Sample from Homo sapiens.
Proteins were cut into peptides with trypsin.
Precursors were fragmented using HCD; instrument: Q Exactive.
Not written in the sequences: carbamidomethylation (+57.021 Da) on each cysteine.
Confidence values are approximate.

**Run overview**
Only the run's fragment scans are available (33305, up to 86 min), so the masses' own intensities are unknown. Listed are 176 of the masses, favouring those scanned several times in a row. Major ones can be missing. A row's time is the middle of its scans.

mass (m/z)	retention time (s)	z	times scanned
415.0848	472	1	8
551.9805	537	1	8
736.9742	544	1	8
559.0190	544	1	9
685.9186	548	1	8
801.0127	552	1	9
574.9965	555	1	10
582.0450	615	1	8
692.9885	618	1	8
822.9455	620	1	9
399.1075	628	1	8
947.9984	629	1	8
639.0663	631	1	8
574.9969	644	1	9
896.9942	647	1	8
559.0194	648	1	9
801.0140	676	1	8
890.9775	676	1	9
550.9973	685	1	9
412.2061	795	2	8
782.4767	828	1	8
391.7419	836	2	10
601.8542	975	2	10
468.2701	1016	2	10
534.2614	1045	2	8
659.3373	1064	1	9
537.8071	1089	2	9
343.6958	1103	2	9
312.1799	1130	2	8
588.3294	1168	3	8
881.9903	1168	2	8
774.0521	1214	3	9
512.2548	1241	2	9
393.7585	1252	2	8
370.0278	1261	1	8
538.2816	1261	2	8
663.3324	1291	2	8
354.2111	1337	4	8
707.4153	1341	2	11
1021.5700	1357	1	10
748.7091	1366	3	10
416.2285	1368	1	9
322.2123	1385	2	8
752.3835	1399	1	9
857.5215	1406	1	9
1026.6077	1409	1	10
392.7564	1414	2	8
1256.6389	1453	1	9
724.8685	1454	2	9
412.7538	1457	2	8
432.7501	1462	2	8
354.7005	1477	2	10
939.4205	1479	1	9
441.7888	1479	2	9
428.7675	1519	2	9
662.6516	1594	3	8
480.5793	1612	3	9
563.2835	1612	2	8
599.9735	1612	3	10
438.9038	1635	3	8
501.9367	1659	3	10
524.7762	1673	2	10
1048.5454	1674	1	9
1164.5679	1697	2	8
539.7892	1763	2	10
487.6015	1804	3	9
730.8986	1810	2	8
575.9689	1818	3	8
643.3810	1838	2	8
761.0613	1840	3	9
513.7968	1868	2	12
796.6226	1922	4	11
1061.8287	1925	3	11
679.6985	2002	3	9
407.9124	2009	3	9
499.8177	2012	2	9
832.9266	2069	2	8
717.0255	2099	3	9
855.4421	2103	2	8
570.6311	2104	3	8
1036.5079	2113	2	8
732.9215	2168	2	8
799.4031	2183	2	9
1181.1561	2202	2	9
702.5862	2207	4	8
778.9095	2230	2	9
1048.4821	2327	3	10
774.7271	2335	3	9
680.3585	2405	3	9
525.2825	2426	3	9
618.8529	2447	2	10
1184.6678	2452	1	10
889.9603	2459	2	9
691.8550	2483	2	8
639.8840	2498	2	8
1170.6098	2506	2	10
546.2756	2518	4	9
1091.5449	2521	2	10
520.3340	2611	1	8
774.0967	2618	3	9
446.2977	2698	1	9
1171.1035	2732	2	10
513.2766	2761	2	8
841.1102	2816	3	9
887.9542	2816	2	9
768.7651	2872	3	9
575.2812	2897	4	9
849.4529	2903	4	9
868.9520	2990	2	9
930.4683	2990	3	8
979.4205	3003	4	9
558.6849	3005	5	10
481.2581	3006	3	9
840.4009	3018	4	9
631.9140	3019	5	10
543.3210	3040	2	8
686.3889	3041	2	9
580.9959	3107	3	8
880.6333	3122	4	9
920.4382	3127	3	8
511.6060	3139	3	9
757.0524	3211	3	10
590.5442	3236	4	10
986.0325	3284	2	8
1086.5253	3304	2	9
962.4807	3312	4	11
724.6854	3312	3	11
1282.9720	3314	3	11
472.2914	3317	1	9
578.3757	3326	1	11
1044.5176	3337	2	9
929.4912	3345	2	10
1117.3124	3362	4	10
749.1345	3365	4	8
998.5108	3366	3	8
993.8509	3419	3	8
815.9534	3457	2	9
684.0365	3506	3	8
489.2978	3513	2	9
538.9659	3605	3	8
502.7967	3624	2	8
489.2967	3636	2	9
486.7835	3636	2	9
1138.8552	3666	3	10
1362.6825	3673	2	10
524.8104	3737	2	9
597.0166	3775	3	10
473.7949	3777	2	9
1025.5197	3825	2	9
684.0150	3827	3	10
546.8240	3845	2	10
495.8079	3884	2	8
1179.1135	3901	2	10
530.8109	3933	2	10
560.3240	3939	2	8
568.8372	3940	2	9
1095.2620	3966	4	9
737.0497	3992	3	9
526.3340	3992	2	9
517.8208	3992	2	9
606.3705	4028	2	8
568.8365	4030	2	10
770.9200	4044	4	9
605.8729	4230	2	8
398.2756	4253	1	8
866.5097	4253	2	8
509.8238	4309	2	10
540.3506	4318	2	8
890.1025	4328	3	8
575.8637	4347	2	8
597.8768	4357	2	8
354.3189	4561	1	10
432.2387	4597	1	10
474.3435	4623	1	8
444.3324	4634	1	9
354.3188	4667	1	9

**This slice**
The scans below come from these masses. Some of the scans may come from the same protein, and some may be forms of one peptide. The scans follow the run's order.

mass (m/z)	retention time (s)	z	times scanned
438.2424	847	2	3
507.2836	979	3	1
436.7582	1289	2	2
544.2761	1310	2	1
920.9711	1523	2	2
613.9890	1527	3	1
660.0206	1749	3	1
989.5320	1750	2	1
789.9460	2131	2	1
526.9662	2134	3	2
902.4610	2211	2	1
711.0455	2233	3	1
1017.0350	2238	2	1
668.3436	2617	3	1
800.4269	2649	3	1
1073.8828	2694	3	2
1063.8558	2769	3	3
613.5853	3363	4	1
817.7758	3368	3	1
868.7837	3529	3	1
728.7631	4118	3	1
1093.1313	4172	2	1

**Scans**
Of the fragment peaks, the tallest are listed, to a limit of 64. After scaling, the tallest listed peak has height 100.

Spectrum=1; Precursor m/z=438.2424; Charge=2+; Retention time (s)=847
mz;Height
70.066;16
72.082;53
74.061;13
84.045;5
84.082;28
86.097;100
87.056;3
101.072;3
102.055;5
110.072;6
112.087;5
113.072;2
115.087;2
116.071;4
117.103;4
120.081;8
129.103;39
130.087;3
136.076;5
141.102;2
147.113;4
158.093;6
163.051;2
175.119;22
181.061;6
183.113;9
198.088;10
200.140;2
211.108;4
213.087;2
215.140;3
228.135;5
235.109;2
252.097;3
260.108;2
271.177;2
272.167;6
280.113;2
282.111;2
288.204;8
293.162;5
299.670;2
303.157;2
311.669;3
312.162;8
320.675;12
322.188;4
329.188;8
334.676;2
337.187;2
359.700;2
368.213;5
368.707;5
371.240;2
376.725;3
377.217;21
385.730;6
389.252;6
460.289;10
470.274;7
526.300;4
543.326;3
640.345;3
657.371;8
Putative peptide: not identified

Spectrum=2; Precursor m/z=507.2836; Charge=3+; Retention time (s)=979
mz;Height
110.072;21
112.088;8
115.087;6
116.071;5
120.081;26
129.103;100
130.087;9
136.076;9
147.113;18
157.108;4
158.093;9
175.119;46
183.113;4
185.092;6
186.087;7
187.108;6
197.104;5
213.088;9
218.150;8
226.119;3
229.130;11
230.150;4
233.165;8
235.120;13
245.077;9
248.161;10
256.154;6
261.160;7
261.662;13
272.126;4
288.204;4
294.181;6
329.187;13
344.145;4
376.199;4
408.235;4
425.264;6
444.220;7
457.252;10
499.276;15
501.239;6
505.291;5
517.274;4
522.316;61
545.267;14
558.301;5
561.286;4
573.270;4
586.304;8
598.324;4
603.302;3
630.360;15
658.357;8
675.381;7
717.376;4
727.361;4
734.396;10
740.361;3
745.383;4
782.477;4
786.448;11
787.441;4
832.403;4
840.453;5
Putative peptide: GRTETLKPDPHLR
Probability: 99%
Alternatives: none close
Ion assignments: 175.119: y1 +R; 288.204: y2 +L; 425.264: y3 +H; 522.316: y4 +P; 261.662: y4^2; 734.396: y6 +PD; 158.093: b3^2 +GRT; 444.220: b4 +E; 545.267: b5 +T; 658.357: b6 +L; 786.448: b7 +K; 157.108: y1-H2O; 408.235: y3-NH3; 505.291: y4-NH3; 717.376: y6-NH3; 197.104: b2-NH3; 517.274: a5; 630.360: a6; 110.072: H immonium; 112.088: R-NH3 immonium

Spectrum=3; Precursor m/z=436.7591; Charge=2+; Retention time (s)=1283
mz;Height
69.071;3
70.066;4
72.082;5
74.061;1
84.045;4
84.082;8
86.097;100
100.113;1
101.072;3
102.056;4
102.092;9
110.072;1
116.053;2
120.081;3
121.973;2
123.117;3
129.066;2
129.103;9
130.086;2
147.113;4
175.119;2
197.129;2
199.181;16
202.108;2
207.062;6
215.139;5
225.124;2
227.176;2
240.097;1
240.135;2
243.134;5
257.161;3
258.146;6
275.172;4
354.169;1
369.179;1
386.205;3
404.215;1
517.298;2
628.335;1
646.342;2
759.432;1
Putative peptide: IIELEQK
Probability: 99%
Alternatives: none close
Ion assignments: 147.113: y1 +K; 275.172: y2 +Q; 404.215: y3 +E; 517.298: y4 +L; 646.342: y5 +E; 759.432: y6 +I; 227.176: b2 +II; 129.103: y1-H2O; 130.086: y1-NH3; 257.161: y2-H2O; 258.146: y2-NH3; 386.205: y3-H2O; 628.335: y5-H2O; 199.181: a2; 215.139: internal-IE-CO; 225.124: internal-IE-H2O; 243.134: internal-IE; 84.045: E-H2O immonium; 84.082: K-NH3 immonium; 86.097: L/I immonium; 101.072: Q immonium; 102.056: E immonium

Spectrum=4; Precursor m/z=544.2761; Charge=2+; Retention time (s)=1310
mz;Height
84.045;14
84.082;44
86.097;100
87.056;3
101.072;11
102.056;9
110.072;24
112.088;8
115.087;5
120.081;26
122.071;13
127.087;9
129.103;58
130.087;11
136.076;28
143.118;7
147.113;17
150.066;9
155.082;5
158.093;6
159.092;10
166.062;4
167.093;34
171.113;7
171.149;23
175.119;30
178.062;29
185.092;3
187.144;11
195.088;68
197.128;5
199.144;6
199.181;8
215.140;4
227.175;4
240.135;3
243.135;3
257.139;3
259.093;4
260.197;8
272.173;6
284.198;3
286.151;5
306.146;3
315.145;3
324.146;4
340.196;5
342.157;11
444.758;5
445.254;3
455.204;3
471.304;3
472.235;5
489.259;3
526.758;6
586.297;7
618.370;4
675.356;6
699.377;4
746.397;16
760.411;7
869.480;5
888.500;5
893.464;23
Putative peptide: GHFASVWQR
Probability: 99%
Alternatives: none close
Ion assignments: 175.119: y1 +R; 489.259: y3 +WQ; 675.356: y5 +SV; 746.397: y6 +A; 893.464: y7 +F; 195.088: b2 +GH; 342.157: b3 +F; 158.093: y1-NH3; 286.151: y2-NH3; 472.235: y3-NH3; 324.146: b3-H2O; 167.093: a2; 306.146: internal-FAS; 84.045: Q-NH3 immonium; 101.072: Q immonium; 110.072: H immonium; 112.088: R-NH3 immonium; 120.081: F immonium; 159.092: W immonium

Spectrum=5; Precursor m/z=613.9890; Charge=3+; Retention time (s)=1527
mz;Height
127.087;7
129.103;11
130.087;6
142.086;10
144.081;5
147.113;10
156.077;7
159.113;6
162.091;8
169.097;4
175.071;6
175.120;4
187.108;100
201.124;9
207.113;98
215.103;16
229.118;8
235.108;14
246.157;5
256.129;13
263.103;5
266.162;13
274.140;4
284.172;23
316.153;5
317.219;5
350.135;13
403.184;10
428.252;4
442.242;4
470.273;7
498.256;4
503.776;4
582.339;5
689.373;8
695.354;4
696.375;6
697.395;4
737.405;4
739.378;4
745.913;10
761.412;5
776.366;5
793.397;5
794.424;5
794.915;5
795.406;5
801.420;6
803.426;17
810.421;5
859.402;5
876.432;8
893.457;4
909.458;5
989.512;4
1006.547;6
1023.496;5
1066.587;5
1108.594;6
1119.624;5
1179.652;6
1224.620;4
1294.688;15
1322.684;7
Putative peptide: SFDLGRPGGAGQNISVHK
Probability: 90%
Alternatives: none close
Ion assignments: 147.113: y1 +K; 284.172: y2 +H; 470.273: y4 +SV; 697.395: y6 +NI; 689.373: y14^2; 745.913: y15^2 +L; 803.426: y16^2 +D; 235.108: b2 +SF; 350.135: b3 +D; 129.103: y1-H2O; 130.087: y1-NH3; 266.162: y2-H2O; 737.405: y15-NH3^2; 794.424: y16-H2O^2; 794.915: y16-NH3^2; 207.113: a2; 442.242: internal-DLGR

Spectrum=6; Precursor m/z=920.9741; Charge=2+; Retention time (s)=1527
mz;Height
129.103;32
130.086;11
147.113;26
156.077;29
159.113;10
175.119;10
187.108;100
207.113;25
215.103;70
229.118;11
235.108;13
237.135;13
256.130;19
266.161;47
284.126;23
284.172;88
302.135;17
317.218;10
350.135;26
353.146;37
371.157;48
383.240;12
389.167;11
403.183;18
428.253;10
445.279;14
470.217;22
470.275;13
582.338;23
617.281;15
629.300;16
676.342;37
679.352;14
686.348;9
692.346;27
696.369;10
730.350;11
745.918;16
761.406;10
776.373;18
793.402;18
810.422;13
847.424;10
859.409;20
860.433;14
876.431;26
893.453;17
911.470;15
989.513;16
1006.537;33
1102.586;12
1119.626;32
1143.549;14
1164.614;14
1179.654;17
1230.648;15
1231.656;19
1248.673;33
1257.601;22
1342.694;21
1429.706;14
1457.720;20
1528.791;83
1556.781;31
Putative peptide: SFDLGRPGGAGQNISVHK with an M+1 precursor
Probability: 90%
Alternatives: none close
Ion assignments: 147.113: y1 +K; 284.172: y2 +H; 383.240: y3 +V; 470.275: y4 +S; 1164.614: y12; 745.918: y15^2 +LGR; 235.108: b2 +SF; 350.135: b3 +D; 676.342: b6 +LGR; 1143.549: b12; 1257.601: b13 +N; 629.300: b13^2; 1457.720: b15 +IS; 1556.781: b16 +V; 847.424: b17^2 +H; 129.103: y1-H2O; 130.086: y1-NH3; 266.161: y2-H2O; 207.113: a2; 1528.791: a16; 911.470: precursor-H2O^2

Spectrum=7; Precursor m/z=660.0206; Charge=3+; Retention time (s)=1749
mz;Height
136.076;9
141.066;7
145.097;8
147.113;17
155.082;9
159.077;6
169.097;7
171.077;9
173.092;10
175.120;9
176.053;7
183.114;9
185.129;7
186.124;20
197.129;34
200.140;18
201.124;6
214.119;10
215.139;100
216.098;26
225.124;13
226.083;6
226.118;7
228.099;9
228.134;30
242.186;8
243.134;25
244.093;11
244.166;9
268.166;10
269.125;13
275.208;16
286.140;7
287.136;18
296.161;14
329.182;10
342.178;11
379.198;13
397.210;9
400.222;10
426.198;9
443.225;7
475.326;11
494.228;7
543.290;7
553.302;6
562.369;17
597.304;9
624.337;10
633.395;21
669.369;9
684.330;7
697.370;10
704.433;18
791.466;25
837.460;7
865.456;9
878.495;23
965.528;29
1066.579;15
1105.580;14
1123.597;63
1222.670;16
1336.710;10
Putative peptide: ELATNLNVGTSSSAASSLKK
Probability: 99%
Alternatives: none close
Ion assignments: 147.113: y1 +K; 275.208: y2 +K; 475.326: y4 +SL; 633.395: y6 +AS; 704.433: y7 +A; 791.466: y8 +S; 878.495: y9 +S; 965.528: y10 +S; 1066.579: y11 +T; 1123.597: y12 +G; 1222.670: y13 +V; 1336.710: y14 +N; 243.134: b2 +EL; 1105.580: y12-H2O; 553.302: y12-H2O^2; 225.124: b2-H2O; 296.161: b3-H2O; 397.210: b4-H2O; 624.337: b6-H2O; 215.139: a2; 141.066: internal-GT-H2O; 145.097: internal-AT-CO; 155.082: internal-AT-H2O; 159.077: internal-GT; 173.092: internal-AT; 183.114: internal-SL-H2O; 185.129: internal-LA; 186.124: internal-NV-CO; 200.140: internal-NL-CO; 201.124: internal-SL; 214.119: internal-NV; 216.098: internal-TN; 228.134: internal-NL; 242.186: internal-LK; 269.125: internal-ATN-H2O; 287.136: internal-ATN; 329.182: internal-TNL; 342.178: internal-NLN; 400.222: internal-LATN; 443.225: internal-TNLN

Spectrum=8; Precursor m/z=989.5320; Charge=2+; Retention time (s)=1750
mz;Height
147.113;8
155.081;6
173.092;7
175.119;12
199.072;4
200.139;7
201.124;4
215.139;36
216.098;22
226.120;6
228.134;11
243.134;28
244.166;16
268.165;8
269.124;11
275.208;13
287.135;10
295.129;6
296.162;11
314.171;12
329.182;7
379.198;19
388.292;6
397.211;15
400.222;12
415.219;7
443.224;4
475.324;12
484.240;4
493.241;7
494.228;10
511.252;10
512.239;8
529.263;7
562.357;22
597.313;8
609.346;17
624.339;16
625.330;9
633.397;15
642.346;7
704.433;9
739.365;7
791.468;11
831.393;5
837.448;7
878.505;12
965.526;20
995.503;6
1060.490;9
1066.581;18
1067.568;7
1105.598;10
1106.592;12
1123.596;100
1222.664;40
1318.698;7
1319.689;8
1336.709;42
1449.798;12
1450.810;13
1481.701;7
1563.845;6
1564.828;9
Same neutral mass as scan 7, at another charge and at about the same time. Shared peaks include that scan's y6, y7, y8, y10, y11, y12, y13 and y14.
Putative peptide: ELATNLNVGTSSSAASSLKK
Probability: 99%
Alternatives: none close
Ion assignments: 147.113: y1 +K; 275.208: y2 +K; 388.292: y3 +L; 475.324: y4 +S; 562.357: y5 +S; 633.397: y6 +A; 704.433: y7 +A; 791.468: y8 +S; 965.526: y10 +SS; 1066.581: y11 +T; 1123.596: y12 +G; 1222.664: y13 +V; 1336.709: y14 +N; 1449.798: y15 +L; 1563.845: y16 +N; 243.134: b2 +EL; 314.171: b3 +A; 415.219: b4 +T; 529.263: b5 +N; 642.346: b6 +L; 1318.698: y14-H2O; 1319.689: y14-NH3; 296.162: b3-H2O; 397.211: b4-H2O; 511.252: b5-H2O; 512.239: b5-NH3; 624.339: b6-H2O; 739.365: b7-NH3; 837.448: b8-H2O; 215.139: a2; 155.081: internal-AT-H2O; 173.092: internal-AT; 200.139: internal-NL-CO; 201.124: internal-SL; 216.098: internal-TN; 228.134: internal-NL; 269.124: internal-ATN-H2O; 287.135: internal-ATN; 329.182: internal-TNL; 400.222: internal-LATN; 443.224: internal-TNLN; 1450.810: y15 M+1

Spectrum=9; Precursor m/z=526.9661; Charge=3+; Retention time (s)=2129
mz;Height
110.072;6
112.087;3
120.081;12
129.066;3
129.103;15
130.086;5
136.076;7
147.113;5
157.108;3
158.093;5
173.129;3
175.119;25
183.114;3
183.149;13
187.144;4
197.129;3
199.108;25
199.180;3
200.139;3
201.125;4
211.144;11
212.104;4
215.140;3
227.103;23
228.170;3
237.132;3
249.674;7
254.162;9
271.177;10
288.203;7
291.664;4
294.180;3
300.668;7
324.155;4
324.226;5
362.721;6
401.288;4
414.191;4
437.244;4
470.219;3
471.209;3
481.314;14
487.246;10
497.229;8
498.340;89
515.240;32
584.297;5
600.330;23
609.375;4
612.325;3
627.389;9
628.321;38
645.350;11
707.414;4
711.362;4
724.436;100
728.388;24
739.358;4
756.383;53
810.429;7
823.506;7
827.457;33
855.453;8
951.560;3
Putative peptide: RPCTIQVPEPILR
Probability: 99%
Alternatives: none close
Ion assignments: 175.119: y1 +R; 288.203: y2 +L; 401.288: y3 +I; 498.340: y4 +P; 249.674: y4^2; 627.389: y5 +E; 724.436: y6 +P; 362.721: y6^2; 823.506: y7 +V; 951.560: y8 +Q; 254.162: b2 +RP; 414.191: b3 +C; 515.240: b4 +T; 628.321: b5 +I; 756.383: b6 +Q; 855.453: b7 +V; 157.108: y1-H2O; 158.093: y1-NH3; 271.177: y2-NH3; 481.314: y4-NH3; 609.375: y5-H2O; 707.414: y6-NH3; 237.132: b2-NH3; 497.229: b4-H2O; 739.358: b6-NH3; 487.246: a4; 600.330: a5; 728.388: a6; 827.457: a7; 183.149: internal-PI-CO; 187.144: internal-TI-CO; 197.129: internal-VP; 199.108: internal-PE-CO; 211.144: internal-PI; 215.140: internal-TI; 227.103: internal-PE; 324.155: internal-PEP; 324.226: internal-PIL; 112.087: R-NH3 immonium

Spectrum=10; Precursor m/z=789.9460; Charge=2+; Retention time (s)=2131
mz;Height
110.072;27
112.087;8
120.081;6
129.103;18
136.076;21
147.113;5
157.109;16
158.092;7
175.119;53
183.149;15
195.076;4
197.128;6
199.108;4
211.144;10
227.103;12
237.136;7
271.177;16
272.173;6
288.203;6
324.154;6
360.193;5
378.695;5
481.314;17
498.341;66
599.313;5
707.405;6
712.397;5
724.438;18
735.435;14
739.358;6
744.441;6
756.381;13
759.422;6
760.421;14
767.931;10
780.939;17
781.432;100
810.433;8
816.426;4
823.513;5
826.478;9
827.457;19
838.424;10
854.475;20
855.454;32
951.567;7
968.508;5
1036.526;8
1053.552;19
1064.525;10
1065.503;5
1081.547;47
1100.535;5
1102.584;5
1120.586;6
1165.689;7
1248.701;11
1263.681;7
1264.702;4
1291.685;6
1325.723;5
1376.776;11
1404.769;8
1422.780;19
The same neutral mass as scan 9, in a different charge state and at about the same time. Shared peaks include that scan's b6, b7, y1, y2, y4, y6, y7 and y8.
Putative peptide: RPCTIQVPEPILR
Probability: 99%
Alternatives: none close
Ion assignments: 175.119: y1 +R; 288.203: y2 +L; 498.341: y4 +PI; 724.438: y6 +PE; 823.513: y7 +V; 951.567: y8 +Q; 1165.689: y10 +TI; 1325.723: y11 +C; 1422.780: y12 +P; 756.381: b6; 378.695: b6^2; 855.454: b7 +V; 1081.547: b9 +PE; 1291.685: b11 +PI; 1404.769: b12 +L; 157.109: y1-H2O; 158.092: y1-NH3; 271.177: y2-NH3; 481.314: y4-NH3; 707.405: y6-NH3; 237.136: b2-NH3; 739.358: b6-NH3; 838.424: b7-NH3; 1064.525: b9-NH3; 827.457: a7; 1053.552: a9; 1263.681: a11; 1376.776: a12; 780.939: precursor-H2O^2; 781.432: precursor-NH3^2; 183.149: internal-PI-CO; 197.128: internal-VP; 199.108: internal-PE-CO; 211.144: internal-PI; 227.103: internal-PE; 324.154: internal-PEP; 112.087: R-NH3 immonium

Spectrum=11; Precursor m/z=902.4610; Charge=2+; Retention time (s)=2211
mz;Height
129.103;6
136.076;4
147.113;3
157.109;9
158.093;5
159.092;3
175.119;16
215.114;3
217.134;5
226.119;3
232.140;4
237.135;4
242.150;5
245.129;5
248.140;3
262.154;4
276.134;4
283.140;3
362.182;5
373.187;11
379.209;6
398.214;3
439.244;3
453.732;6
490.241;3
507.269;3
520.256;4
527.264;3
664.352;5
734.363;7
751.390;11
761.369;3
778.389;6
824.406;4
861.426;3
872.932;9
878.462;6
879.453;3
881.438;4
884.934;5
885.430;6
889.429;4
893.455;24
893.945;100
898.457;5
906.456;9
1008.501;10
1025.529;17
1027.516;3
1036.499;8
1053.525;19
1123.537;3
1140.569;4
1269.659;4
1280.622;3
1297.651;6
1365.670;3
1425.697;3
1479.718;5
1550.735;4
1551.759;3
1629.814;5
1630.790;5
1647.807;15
Putative peptide: RPAGGPQNQFPFQFGR
Probability: 99%
Alternatives: none close
Ion assignments: 175.119: y1 +R; 232.140: y2 +G; 379.209: y3 +F; 507.269: y4 +Q; 751.390: y6 +PF; 898.457: y7 +F; 1140.569: y9 +NQ; 1365.670: y11 +PQ; 1479.718: y13 +GG; 1550.735: y14 +A; 1647.807: y15 +P; 824.406: y15^2; 439.244: b5; 664.352: b7 +PQ; 778.389: b8 +N; 906.456: b9 +Q; 453.732: b9^2; 1053.525: b10 +F; 527.264: b10^2; 1297.651: b12 +PF; 1425.697: b13 +Q; 1629.814: b15 +FG; 157.109: y1-H2O; 158.093: y1-NH3; 215.114: y2-NH3; 362.182: y3-NH3; 490.241: y4-NH3; 734.363: y6-NH3; 881.438: y7-NH3; 1123.537: y9-NH3; 1630.790: y15-NH3; 237.135: b2-NH3; 761.369: b8-NH3; 889.429: b9-NH3; 1036.499: b10-NH3; 1280.622: b12-NH3; 878.462: a9; 1025.529: a10; 1269.659: a12; 893.455: precursor-H2O^2; 893.945: precursor-NH3^2; 217.134: internal-FP-CO; 226.119: internal-PQ; 245.129: internal-FP; 248.140: internal-QF-CO; 276.134: internal-QF; 283.140: internal-GPQ; 373.187: internal-QFP; 520.256: internal-QFPF

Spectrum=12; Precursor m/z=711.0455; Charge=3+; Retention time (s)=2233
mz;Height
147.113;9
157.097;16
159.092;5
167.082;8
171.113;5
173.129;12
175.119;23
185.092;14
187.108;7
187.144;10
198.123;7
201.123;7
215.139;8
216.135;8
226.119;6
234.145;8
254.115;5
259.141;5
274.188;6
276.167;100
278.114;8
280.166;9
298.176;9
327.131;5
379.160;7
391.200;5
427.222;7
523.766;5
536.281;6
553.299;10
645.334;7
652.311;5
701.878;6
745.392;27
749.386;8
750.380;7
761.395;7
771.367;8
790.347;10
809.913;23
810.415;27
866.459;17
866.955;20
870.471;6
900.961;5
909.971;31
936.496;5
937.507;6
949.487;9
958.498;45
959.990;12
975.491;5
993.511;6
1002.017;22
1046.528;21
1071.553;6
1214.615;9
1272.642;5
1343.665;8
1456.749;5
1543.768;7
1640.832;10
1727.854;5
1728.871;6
Putative peptide: KSPSLESLSRPPSLGFGDTR
Probability: 99%
Alternatives: none close
Ion assignments: 175.119: y1 +R; 276.167: y2 +T; 652.311: y6; 1046.528: y10; 523.766: y10^2; 645.334: y12^2 +SR; 701.878: y13^2 +L; 745.392: y14^2 +S; 809.913: y15^2 +E; 866.459: y16^2 +L; 909.971: y17^2 +S; 958.498: y18^2 +P; 1002.017: y19^2 +S; 216.135: b2 +KS; 157.097: b3^2 +P; 259.141: y2-NH3; 1272.642: y12-NH3; 900.961: y17-H2O^2; 198.123: b2-H2O; 167.082: internal-SP-H2O; 171.113: internal-LG; 173.129: internal-SL-CO; 185.092: internal-SP; 201.123: internal-SL; 280.166: internal-PSL-H2O; 298.176: internal-PSL; 427.222: internal-PSLE; 810.415: y15^2 M+1; 866.955: y16^2 M+1

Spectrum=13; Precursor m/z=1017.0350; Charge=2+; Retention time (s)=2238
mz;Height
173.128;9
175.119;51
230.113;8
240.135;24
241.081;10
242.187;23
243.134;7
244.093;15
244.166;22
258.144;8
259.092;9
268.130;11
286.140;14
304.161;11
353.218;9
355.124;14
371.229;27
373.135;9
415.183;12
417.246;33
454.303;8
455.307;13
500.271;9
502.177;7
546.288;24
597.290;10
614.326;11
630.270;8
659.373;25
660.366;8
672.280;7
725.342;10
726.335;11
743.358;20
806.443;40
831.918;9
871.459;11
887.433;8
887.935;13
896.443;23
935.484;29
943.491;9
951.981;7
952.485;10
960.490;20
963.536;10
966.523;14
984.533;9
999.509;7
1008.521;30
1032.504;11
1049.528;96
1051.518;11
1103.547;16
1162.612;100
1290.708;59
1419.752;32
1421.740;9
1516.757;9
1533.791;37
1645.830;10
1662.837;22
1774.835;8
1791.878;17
Putative peptide: LKEENEKLNEFLELER
Probability: 99%
Alternatives: none close
Ion assignments: 175.119: y1 +R; 304.161: y2 +E; 417.246: y3 +L; 546.288: y4 +E; 659.373: y5 +L; 806.443: y6 +F; 935.484: y7 +E; 1049.528: y8 +N; 1162.612: y9 +L; 1290.708: y10 +K; 1419.752: y11 +E; 1533.791: y12 +N; 1662.837: y13 +E; 831.918: y13^2; 1791.878: y14 +E; 896.443: y14^2; 960.490: y15^2 +K; 242.187: b2 +LK; 371.229: b3 +E; 500.271: b4 +E; 743.358: b6 +NE; 871.459: b7 +K; 984.533: b8 +L; 1032.504: y8-NH3; 1516.757: y12-NH3; 887.433: y14-H2O^2; 887.935: y14-NH3^2; 951.981: y15-NH3^2; 353.218: b3-H2O; 597.290: b5-NH3; 725.342: b6-H2O; 726.335: b6-NH3; 966.523: b8-H2O; 1008.521: precursor-NH3^2; 240.135: internal-KE-H2O; 241.081: internal-EE-H2O; 243.134: internal-LE; 244.093: internal-EN; 258.144: internal-KE; 259.092: internal-EE; 355.124: internal-EEN-H2O; 373.135: internal-EEN; 502.177: internal-EENE; 952.485: y15-NH3^2 M+1

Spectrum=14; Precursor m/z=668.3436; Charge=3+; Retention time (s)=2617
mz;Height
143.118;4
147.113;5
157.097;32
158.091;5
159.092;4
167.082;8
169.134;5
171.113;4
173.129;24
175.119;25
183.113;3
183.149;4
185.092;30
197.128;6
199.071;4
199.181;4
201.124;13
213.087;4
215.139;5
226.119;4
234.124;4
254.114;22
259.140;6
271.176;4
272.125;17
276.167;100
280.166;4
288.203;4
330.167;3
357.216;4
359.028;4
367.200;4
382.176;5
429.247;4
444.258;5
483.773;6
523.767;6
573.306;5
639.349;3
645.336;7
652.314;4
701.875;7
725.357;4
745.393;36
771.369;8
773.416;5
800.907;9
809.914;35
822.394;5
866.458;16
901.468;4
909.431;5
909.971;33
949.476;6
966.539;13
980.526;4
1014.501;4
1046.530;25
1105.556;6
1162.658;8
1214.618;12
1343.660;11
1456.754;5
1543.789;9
Relative to scan 12, this peptide measures about 128.11 Da lighter. Recurring here: that scan's y10, y10^2, y12^2, y13^2, y14^2, y15^2, y16^2 and y17^2.
Putative peptide: SPSLESLSRPPSLGFGDTR
Probability: 99%
Alternatives: none close
Ion assignments: 175.119: y1 +R; 276.167: y2 +T; 949.476: y9; 1046.530: y10 +P; 523.767: y10^2; 645.336: y12^2 +SR; 701.875: y13^2 +L; 745.393: y14^2 +S; 809.914: y15^2 +E; 866.458: y16^2 +L; 909.971: y17^2 +S; 185.092: b2 +SP; 272.125: b3 +S; 158.091: y1-NH3; 259.140: y2-NH3; 800.907: y15-H2O^2; 901.468: y17-NH3^2; 167.082: b2-H2O; 254.114: b3-H2O; 367.200: b4-H2O; 157.097: a2; 143.118: internal-LG-CO; 171.113: internal-LG; 173.129: internal-SL-CO; 183.113: internal-SL-H2O; 201.124: internal-SL; 330.167: internal-SLE; 444.258: internal-SLSR

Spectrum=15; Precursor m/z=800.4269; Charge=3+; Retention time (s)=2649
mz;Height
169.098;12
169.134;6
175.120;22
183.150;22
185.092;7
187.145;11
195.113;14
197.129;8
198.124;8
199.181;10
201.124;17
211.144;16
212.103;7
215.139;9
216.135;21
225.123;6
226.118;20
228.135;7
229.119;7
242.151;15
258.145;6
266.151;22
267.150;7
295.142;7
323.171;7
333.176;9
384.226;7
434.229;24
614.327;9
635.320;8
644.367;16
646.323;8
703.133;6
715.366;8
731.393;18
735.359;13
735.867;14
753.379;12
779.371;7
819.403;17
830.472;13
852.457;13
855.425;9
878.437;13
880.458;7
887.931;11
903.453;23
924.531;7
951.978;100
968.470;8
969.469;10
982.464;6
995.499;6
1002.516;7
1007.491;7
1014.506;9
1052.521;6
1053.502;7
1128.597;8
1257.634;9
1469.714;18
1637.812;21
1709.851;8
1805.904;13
Putative peptide: ASKPLPPAPAPDEYLVSPITGEK, carrying a sodium ion in place of a proton (+21.982 Da) at an undetermined site
Probability: 90%
Alternatives: none close
Ion assignments: 333.176: y3 +GEK; 434.229: y4 +T; 644.367: y6 +PI; 731.393: y7 +S; 830.472: y8 +V; 1257.634: y11 +E(+21.98)YL; 1469.714: y13 +PD; 735.359: y13^2; 1637.812: y15 +PA; 819.403: y15^2; 1805.904: y17 +PA; 903.453: y17^2; 951.978: y18^2 +P; 384.226: b4; 878.437: b17^2; 258.145: y2-H2O; 266.151: internal-PPA; 735.867: y13^2 M+1

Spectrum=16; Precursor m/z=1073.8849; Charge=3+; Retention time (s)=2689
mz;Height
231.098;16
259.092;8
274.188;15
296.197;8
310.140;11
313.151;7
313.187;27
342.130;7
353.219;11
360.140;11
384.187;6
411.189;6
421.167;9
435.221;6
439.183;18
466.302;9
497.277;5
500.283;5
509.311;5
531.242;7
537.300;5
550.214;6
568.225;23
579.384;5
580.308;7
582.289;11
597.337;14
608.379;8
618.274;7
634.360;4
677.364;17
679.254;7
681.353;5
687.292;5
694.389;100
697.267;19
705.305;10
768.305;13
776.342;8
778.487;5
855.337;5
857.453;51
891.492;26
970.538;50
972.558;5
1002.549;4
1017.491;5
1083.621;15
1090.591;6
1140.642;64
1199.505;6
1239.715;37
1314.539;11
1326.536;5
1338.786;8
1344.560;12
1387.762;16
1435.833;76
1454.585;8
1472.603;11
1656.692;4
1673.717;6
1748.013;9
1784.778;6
Putative peptide: (-17.03)-QPTEEEASSKEDSAPSKPVVGIIYPPPEVR
Probability: 90%
Alternatives: none close
Ion assignments: 274.188: y2 +VR; 500.283: y4 +PE; 597.337: y5 +P; 694.389: y6 +P; 857.453: y7 +Y; 970.538: y8 +I; 1083.621: y9 +I; 1140.642: y10 +G; 1239.715: y11 +V; 1338.786: y12 +V; 1435.833: y13 +P; 1748.013: y16 +PSK; 310.140: b3 +(-17.03)-QPT; 439.183: b4 +E; 568.225: b5 +E; 697.267: b6 +E; 768.305: b7 +A; 855.337: b8 +S; 1199.505: b11 +SKE; 1314.539: b12 +D; 1472.603: b14 +SA; 1656.692: b16 +PS; 1784.778: b17 +K; 580.308: y5-NH3; 677.364: y6-NH3; 1002.549: y19-NH3^2; 550.214: b5-H2O; 679.254: b6-H2O; 1454.585: b14-H2O; 411.189: a4; 231.098: internal-TE; 259.092: internal-EE; 296.197: internal-PVV; 313.187: internal-PSK; 342.130: internal-TEE-H2O; 353.219: internal-PVVG; 360.140: internal-TEE; 466.302: internal-PVVGI; 509.311: internal-PSKPV; 579.384: internal-PVVGII; 608.379: internal-PSKPVV

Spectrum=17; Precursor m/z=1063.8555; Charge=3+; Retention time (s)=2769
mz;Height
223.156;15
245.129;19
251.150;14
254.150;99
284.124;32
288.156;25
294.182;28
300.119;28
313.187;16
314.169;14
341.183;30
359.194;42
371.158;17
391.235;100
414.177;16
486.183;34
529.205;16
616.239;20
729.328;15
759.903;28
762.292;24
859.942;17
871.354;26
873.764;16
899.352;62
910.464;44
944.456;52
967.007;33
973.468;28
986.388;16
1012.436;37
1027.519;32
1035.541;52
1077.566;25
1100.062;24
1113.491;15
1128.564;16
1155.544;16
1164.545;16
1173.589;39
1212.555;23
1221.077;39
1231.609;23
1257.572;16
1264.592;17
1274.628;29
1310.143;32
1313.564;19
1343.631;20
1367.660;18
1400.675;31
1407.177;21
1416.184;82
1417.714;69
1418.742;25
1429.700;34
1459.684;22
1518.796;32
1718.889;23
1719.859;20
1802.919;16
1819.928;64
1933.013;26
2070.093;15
Putative peptide: ASLSPDASDFEHITAETPSRPLSSTSNPFK
Probability: 99%
Alternatives: none close
Ion assignments: 294.182: y2 +FK; 391.235: y3 +P; 1077.566: y10; 1518.796: y14; 759.903: y14^2; 1718.889: y16 +AE; 859.942: y16^2; 1819.928: y17 +T; 910.464: y17^2; 1933.013: y18 +I; 967.007: y18^2; 2070.093: y19 +H; 1035.541: y19^2; 1100.062: y20^2 +E; 1173.589: y21^2 +F; 1274.628: y23^2 +SD; 1310.143: y24^2 +A; 1367.660: y25^2 +D; 1416.184: y26^2 +P; 1459.684: y27^2 +S; 973.468: y27^3; 359.194: b4; 1802.919: y17-NH3; 1407.177: y26-H2O^2; 254.150: b3-H2O; 341.183: b4-H2O; 223.156: internal-HI-CO; 245.129: internal-PF; 251.150: internal-HI; 284.124: internal-PDA; 288.156: internal-SLS; 300.119: internal-SPD; 371.158: internal-SPDA; 414.177: internal-FEH; 486.183: internal-PDASD; 529.205: internal-DFEH

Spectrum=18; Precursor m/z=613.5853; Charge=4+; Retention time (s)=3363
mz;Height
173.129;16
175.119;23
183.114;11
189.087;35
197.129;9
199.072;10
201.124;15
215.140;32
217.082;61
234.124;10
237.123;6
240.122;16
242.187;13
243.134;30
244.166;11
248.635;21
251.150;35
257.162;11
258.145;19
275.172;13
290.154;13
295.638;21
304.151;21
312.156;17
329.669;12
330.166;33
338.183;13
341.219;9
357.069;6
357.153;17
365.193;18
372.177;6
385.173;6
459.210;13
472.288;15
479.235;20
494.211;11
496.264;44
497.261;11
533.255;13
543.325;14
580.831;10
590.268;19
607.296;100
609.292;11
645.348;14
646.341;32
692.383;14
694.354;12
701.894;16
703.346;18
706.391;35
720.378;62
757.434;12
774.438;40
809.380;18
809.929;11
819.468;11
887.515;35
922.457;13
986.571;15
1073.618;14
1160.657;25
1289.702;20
Putative peptide: LHNNQLISELESSVIKLEEQK
Probability: 99%
Alternatives: none close
Ion assignments: 275.172: y2 +QK; 533.255: y4 +EE; 646.341: y5 +L; 774.438: y6 +K; 887.515: y7 +I; 1073.618: y9 +SV; 1160.657: y10 +S; 580.831: y10^2; 1289.702: y11 +E; 645.348: y11^2; 701.894: y12^2 +L; 809.929: y14^2 +SE; 251.150: b2 +LH; 365.193: b3 +N; 479.235: b4 +N; 240.122: b4^2; 607.296: b5 +Q; 304.151: b5^2; 720.378: b6 +L; 257.162: y2-H2O; 258.145: y2-NH3; 590.268: b5-NH3; 295.638: b5-NH3^2; 703.346: b6-NH3; 692.383: a6; 173.129: internal-IS-CO; 183.114: internal-IS-H2O; 189.087: internal-SE-CO; 199.072: internal-SE-H2O; 201.124: internal-IS; 215.140: internal-EL-CO; 217.082: internal-SE; 242.187: internal-IK; 243.134: internal-EL; 312.156: internal-ISE-H2O; 330.166: internal-ISE; 357.153: internal-NNQ; 372.177: internal-ELE; 459.210: internal-SELE; 494.211: internal-HNNQ

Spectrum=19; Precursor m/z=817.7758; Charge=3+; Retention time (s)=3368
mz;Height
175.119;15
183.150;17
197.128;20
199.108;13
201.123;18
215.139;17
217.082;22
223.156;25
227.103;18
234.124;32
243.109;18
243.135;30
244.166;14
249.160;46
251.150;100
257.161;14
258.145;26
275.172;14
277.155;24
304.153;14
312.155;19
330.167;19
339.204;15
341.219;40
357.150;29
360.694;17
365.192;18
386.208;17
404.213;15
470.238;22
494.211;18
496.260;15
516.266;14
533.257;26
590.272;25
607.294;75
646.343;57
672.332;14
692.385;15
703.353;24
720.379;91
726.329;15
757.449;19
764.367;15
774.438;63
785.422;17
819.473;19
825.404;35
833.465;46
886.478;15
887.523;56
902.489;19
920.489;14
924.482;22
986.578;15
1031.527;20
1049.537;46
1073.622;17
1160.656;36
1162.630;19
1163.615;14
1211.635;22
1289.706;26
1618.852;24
The same neutral mass as scan 18, in a different charge state and at about the same time. The peaks in common include scan 18's y2, y4, y5, y6, y7, y9, y10 and y11.
Putative peptide: LHNNQLISELESSVIKLEEQK
Probability: 99%
Alternatives: none close
Ion assignments: 275.172: y2 +QK; 404.213: y3 +E; 533.257: y4 +E; 646.343: y5 +L; 774.438: y6 +K; 887.523: y7 +I; 986.578: y8 +V; 1073.622: y9 +S; 1160.656: y10 +S; 1289.706: y11 +E; 1618.852: y14 +SEL; 251.150: b2 +LH; 365.192: b3 +N; 607.294: b5 +NQ; 304.153: b5^2; 720.379: b6 +L; 360.694: b6^2; 833.465: b7 +I; 920.489: b8 +S; 1049.537: b9 +E; 1162.630: b10 +L; 257.161: y2-H2O; 258.145: y2-NH3; 386.208: y3-H2O; 590.272: b5-NH3; 703.353: b6-NH3; 902.489: b8-H2O; 1031.527: b9-H2O; 516.266: b9-H2O^2; 223.156: a2; 692.385: a6; 201.123: internal-IS; 215.139: internal-EL-CO; 217.082: internal-SE; 243.109: internal-NQ; 243.135: internal-EL; 312.155: internal-ISE-H2O; 330.167: internal-ISE; 357.150: internal-NNQ; 470.238: internal-NNQL; 494.211: internal-HNNQ

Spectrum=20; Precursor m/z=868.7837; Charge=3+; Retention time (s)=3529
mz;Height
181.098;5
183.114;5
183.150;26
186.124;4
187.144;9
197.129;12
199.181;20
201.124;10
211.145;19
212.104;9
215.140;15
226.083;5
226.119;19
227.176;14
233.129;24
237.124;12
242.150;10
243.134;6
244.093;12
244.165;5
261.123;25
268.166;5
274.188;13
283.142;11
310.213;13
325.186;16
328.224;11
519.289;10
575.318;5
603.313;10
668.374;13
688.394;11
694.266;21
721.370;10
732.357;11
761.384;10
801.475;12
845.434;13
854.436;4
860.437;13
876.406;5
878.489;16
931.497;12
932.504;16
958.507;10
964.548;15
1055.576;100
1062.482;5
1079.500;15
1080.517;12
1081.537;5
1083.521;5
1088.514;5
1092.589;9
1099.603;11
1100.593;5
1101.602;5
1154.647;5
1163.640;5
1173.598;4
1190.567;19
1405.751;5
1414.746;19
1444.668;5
Putative peptide: DSGPLSDPITGKPYVPLLEAEEVR with a sodium ion in place of a proton (+21.982 Da) (unlocalised)
Probability: 40%
Alternatives: none close
Ion assignments: 274.188: y2 +VR; 603.313: y5 +AEE; 732.357: y6 +E; 845.434: y7 +L; 958.507: y8 +L; 1055.576: y9 +P; 1154.647: y10 +V; 1414.746: y12 +PY; 694.266: b7; 1062.482: b11; 1190.567: b12 +K; 519.289: y9-H2O^2; 268.166: internal-GPL; 310.213: internal-VPL

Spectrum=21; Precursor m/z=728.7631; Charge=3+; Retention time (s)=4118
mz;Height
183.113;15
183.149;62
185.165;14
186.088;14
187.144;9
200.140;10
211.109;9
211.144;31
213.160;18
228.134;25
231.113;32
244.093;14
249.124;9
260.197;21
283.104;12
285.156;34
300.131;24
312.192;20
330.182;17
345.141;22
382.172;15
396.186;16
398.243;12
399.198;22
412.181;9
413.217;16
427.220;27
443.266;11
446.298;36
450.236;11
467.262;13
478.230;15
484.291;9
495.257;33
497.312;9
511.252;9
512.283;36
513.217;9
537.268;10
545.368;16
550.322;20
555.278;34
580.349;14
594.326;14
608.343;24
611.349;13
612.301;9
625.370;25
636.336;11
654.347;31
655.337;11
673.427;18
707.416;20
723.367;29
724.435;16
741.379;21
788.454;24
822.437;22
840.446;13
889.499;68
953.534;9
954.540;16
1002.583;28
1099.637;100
Putative peptide: LNGQVLVFTLPLTDQVSVIK
Probability: 99%
Alternatives: none close
Ion assignments: 260.197: y2 +IK; 446.298: y4 +SV; 545.368: y5 +V; 673.427: y6 +Q; 788.454: y7 +D; 889.499: y8 +T; 1002.583: y9 +L; 1099.637: y10 +P; 550.322: y10^2; 228.134: b2 +LN; 285.156: b3 +G; 413.217: b4 +Q; 512.283: b5 +V; 625.370: b6 +L; 724.435: b7 +V; 211.109: b2-NH3; 396.186: b4-NH3; 495.257: b5-NH3; 608.343: b6-NH3; 707.416: b7-NH3; 954.540: b9-H2O; 200.140: a2; 484.291: a5; 183.149: internal-LP-CO; 185.165: internal-VL-CO; 186.088: internal-GQ; 211.144: internal-LP; 213.160: internal-VL; 231.113: internal-FT-H2O; 244.093: internal-DQ; 249.124: internal-FT; 300.131: internal-NGQ; 312.192: internal-TLP; 345.141: internal-TDQ; 398.243: internal-GQVL; 399.198: internal-NGQV; 427.220: internal-PLTD; 555.278: internal-PLTDQ; 654.347: internal-PLTDQV

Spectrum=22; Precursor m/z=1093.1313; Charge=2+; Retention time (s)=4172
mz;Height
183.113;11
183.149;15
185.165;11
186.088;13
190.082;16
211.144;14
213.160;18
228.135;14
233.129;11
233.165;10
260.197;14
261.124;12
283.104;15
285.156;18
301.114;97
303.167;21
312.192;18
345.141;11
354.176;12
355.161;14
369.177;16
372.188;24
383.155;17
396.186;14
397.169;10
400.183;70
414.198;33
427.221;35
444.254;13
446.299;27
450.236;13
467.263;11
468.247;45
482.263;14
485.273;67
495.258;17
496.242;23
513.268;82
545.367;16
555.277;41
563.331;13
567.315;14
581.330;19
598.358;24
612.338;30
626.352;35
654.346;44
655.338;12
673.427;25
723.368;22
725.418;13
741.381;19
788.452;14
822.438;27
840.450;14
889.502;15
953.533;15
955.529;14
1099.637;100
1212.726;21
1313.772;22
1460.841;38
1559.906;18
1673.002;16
Against scan 21, the neutral mass is about 0.98 Da heavier. Shared peaks include that scan's b3, y2, y4, y5, y6, y7, y8 and y10. Shifted by that mass: scan 21's b4 to 414.198, b5 to 513.268, b6 to 626.352, b7 to 725.418.
Putative peptide: LNGQ(+0.98)VLVFTLPLTDQVSVIK
Probability: 85%
Alternatives: LN(+0.98)GQVLVFTLPLTDQVSVIK, 15%
Ion assignments for the leading candidate: 260.197: y2 +IK; 446.299: y4 +SV; 545.367: y5 +V; 673.427: y6 +Q; 788.452: y7 +D; 889.502: y8 +T; 1099.637: y10 +PL; 1212.726: y11 +L; 1313.772: y12 +T; 1460.841: y13 +F; 1559.906: y14 +V; 1673.002: y15 +L; 228.135: b2 +LN; 285.156: b3 +G; 414.198: b4 +Q(+0.98); 513.268: b5 +V; 626.352: b6 +L; 725.418: b7 +V; 396.186: b4-H2O; 397.169: b4-NH3; 495.258: b5-H2O; 496.242: b5-NH3; 955.529: b9-H2O; 485.273: a5; 598.358: a6; 183.149: internal-LP-CO; 185.165: internal-VL-CO; 211.144: internal-LP; 213.160: internal-VL; 301.114: internal-NGQ(+0.98); 312.192: internal-TLP; 345.141: internal-TDQ; 400.183: internal-NGQ(+0.98)V; 427.221: internal-PLTD; 555.277: internal-PLTDQ; 654.346: internal-PLTDQV

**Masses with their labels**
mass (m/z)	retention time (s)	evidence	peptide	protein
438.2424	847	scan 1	unknown	-
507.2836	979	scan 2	GRTETLKPDPHLR	SPECC1
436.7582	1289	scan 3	IIELEQK	SPECC1
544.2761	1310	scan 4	GHFASVWQR	ASPH
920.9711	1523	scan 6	SFDLGRPGGAGQNISVHK with an M+1 precursor	SPECC1
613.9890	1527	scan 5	SFDLGRPGGAGQNISVHK	SPECC1
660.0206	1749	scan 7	ELATNLNVGTSSSAASSLKK	ARID1A (or a close relative)
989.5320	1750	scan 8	ELATNLNVGTSSSAASSLKK	ARID1A (or a close relative)
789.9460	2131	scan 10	RPCTIQVPEPILR	DHX30
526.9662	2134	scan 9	RPCTIQVPEPILR	DHX30
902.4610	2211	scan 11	RPAGGPQNQFPFQFGR	ARID1A
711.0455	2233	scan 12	KSPSLESLSRPPSLGFGDTR	SPECC1
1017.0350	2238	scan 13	LKEENEKLNEFLELER	SPECC1
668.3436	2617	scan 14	SPSLESLSRPPSLGFGDTR	SPECC1
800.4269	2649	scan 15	ASKPLPPAPAPDEYLVSPITGEK, carrying a sodium ion in place of a proton (+21.982 Da) at an undetermined site	SF3A1
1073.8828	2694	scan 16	(-17.03)-QPTEEEASSKEDSAPSKPVVGIIYPPPEVR	SF3A1
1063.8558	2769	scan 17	ASLSPDASDFEHITAETPSRPLSSTSNPFK	SPECC1
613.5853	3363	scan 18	LHNNQLISELESSVIKLEEQK	SPECC1
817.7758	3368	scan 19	LHNNQLISELESSVIKLEEQK	SPECC1
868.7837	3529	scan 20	DSGPLSDPITGKPYVPLLEAEEVR, carrying a sodium ion in place of a proton (+21.982 Da) at an undetermined site (only a guess)	DHX30, if the peptide is right
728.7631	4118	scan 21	LNGQVLVFTLPLTDQVSVIK	SF3A1
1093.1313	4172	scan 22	LNGQ(+0.98)VLVFTLPLTDQVSVIK (site uncertain)	SF3A1

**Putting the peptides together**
- Scans 2, 3, 5, 6, 12, 13, 14, 17, 18 and 19: 8 peptides of Cytospin-B (SPECC1, Q5M775). These scans cover residues 322-351, 463-469, 512-527, 680-700, 826-843 and 898-930 of its 1068 residues.
- Scans 7, 8 and 11: 2 peptides of AT-rich interactive domain-containing protein 1A (ARID1A, O14497). These scans cover residues 1075-1094 and 1446-1461 of its 2285 residues. 1 of the peptides could also come from a close relative.
- Scans 15, 16, 21 and 22: 3 peptides of Splicing factor 3A subunit 1 (SF3A1, Q15459). These scans cover residues 21-50, 397-419 and 722-741 of its 793 residues.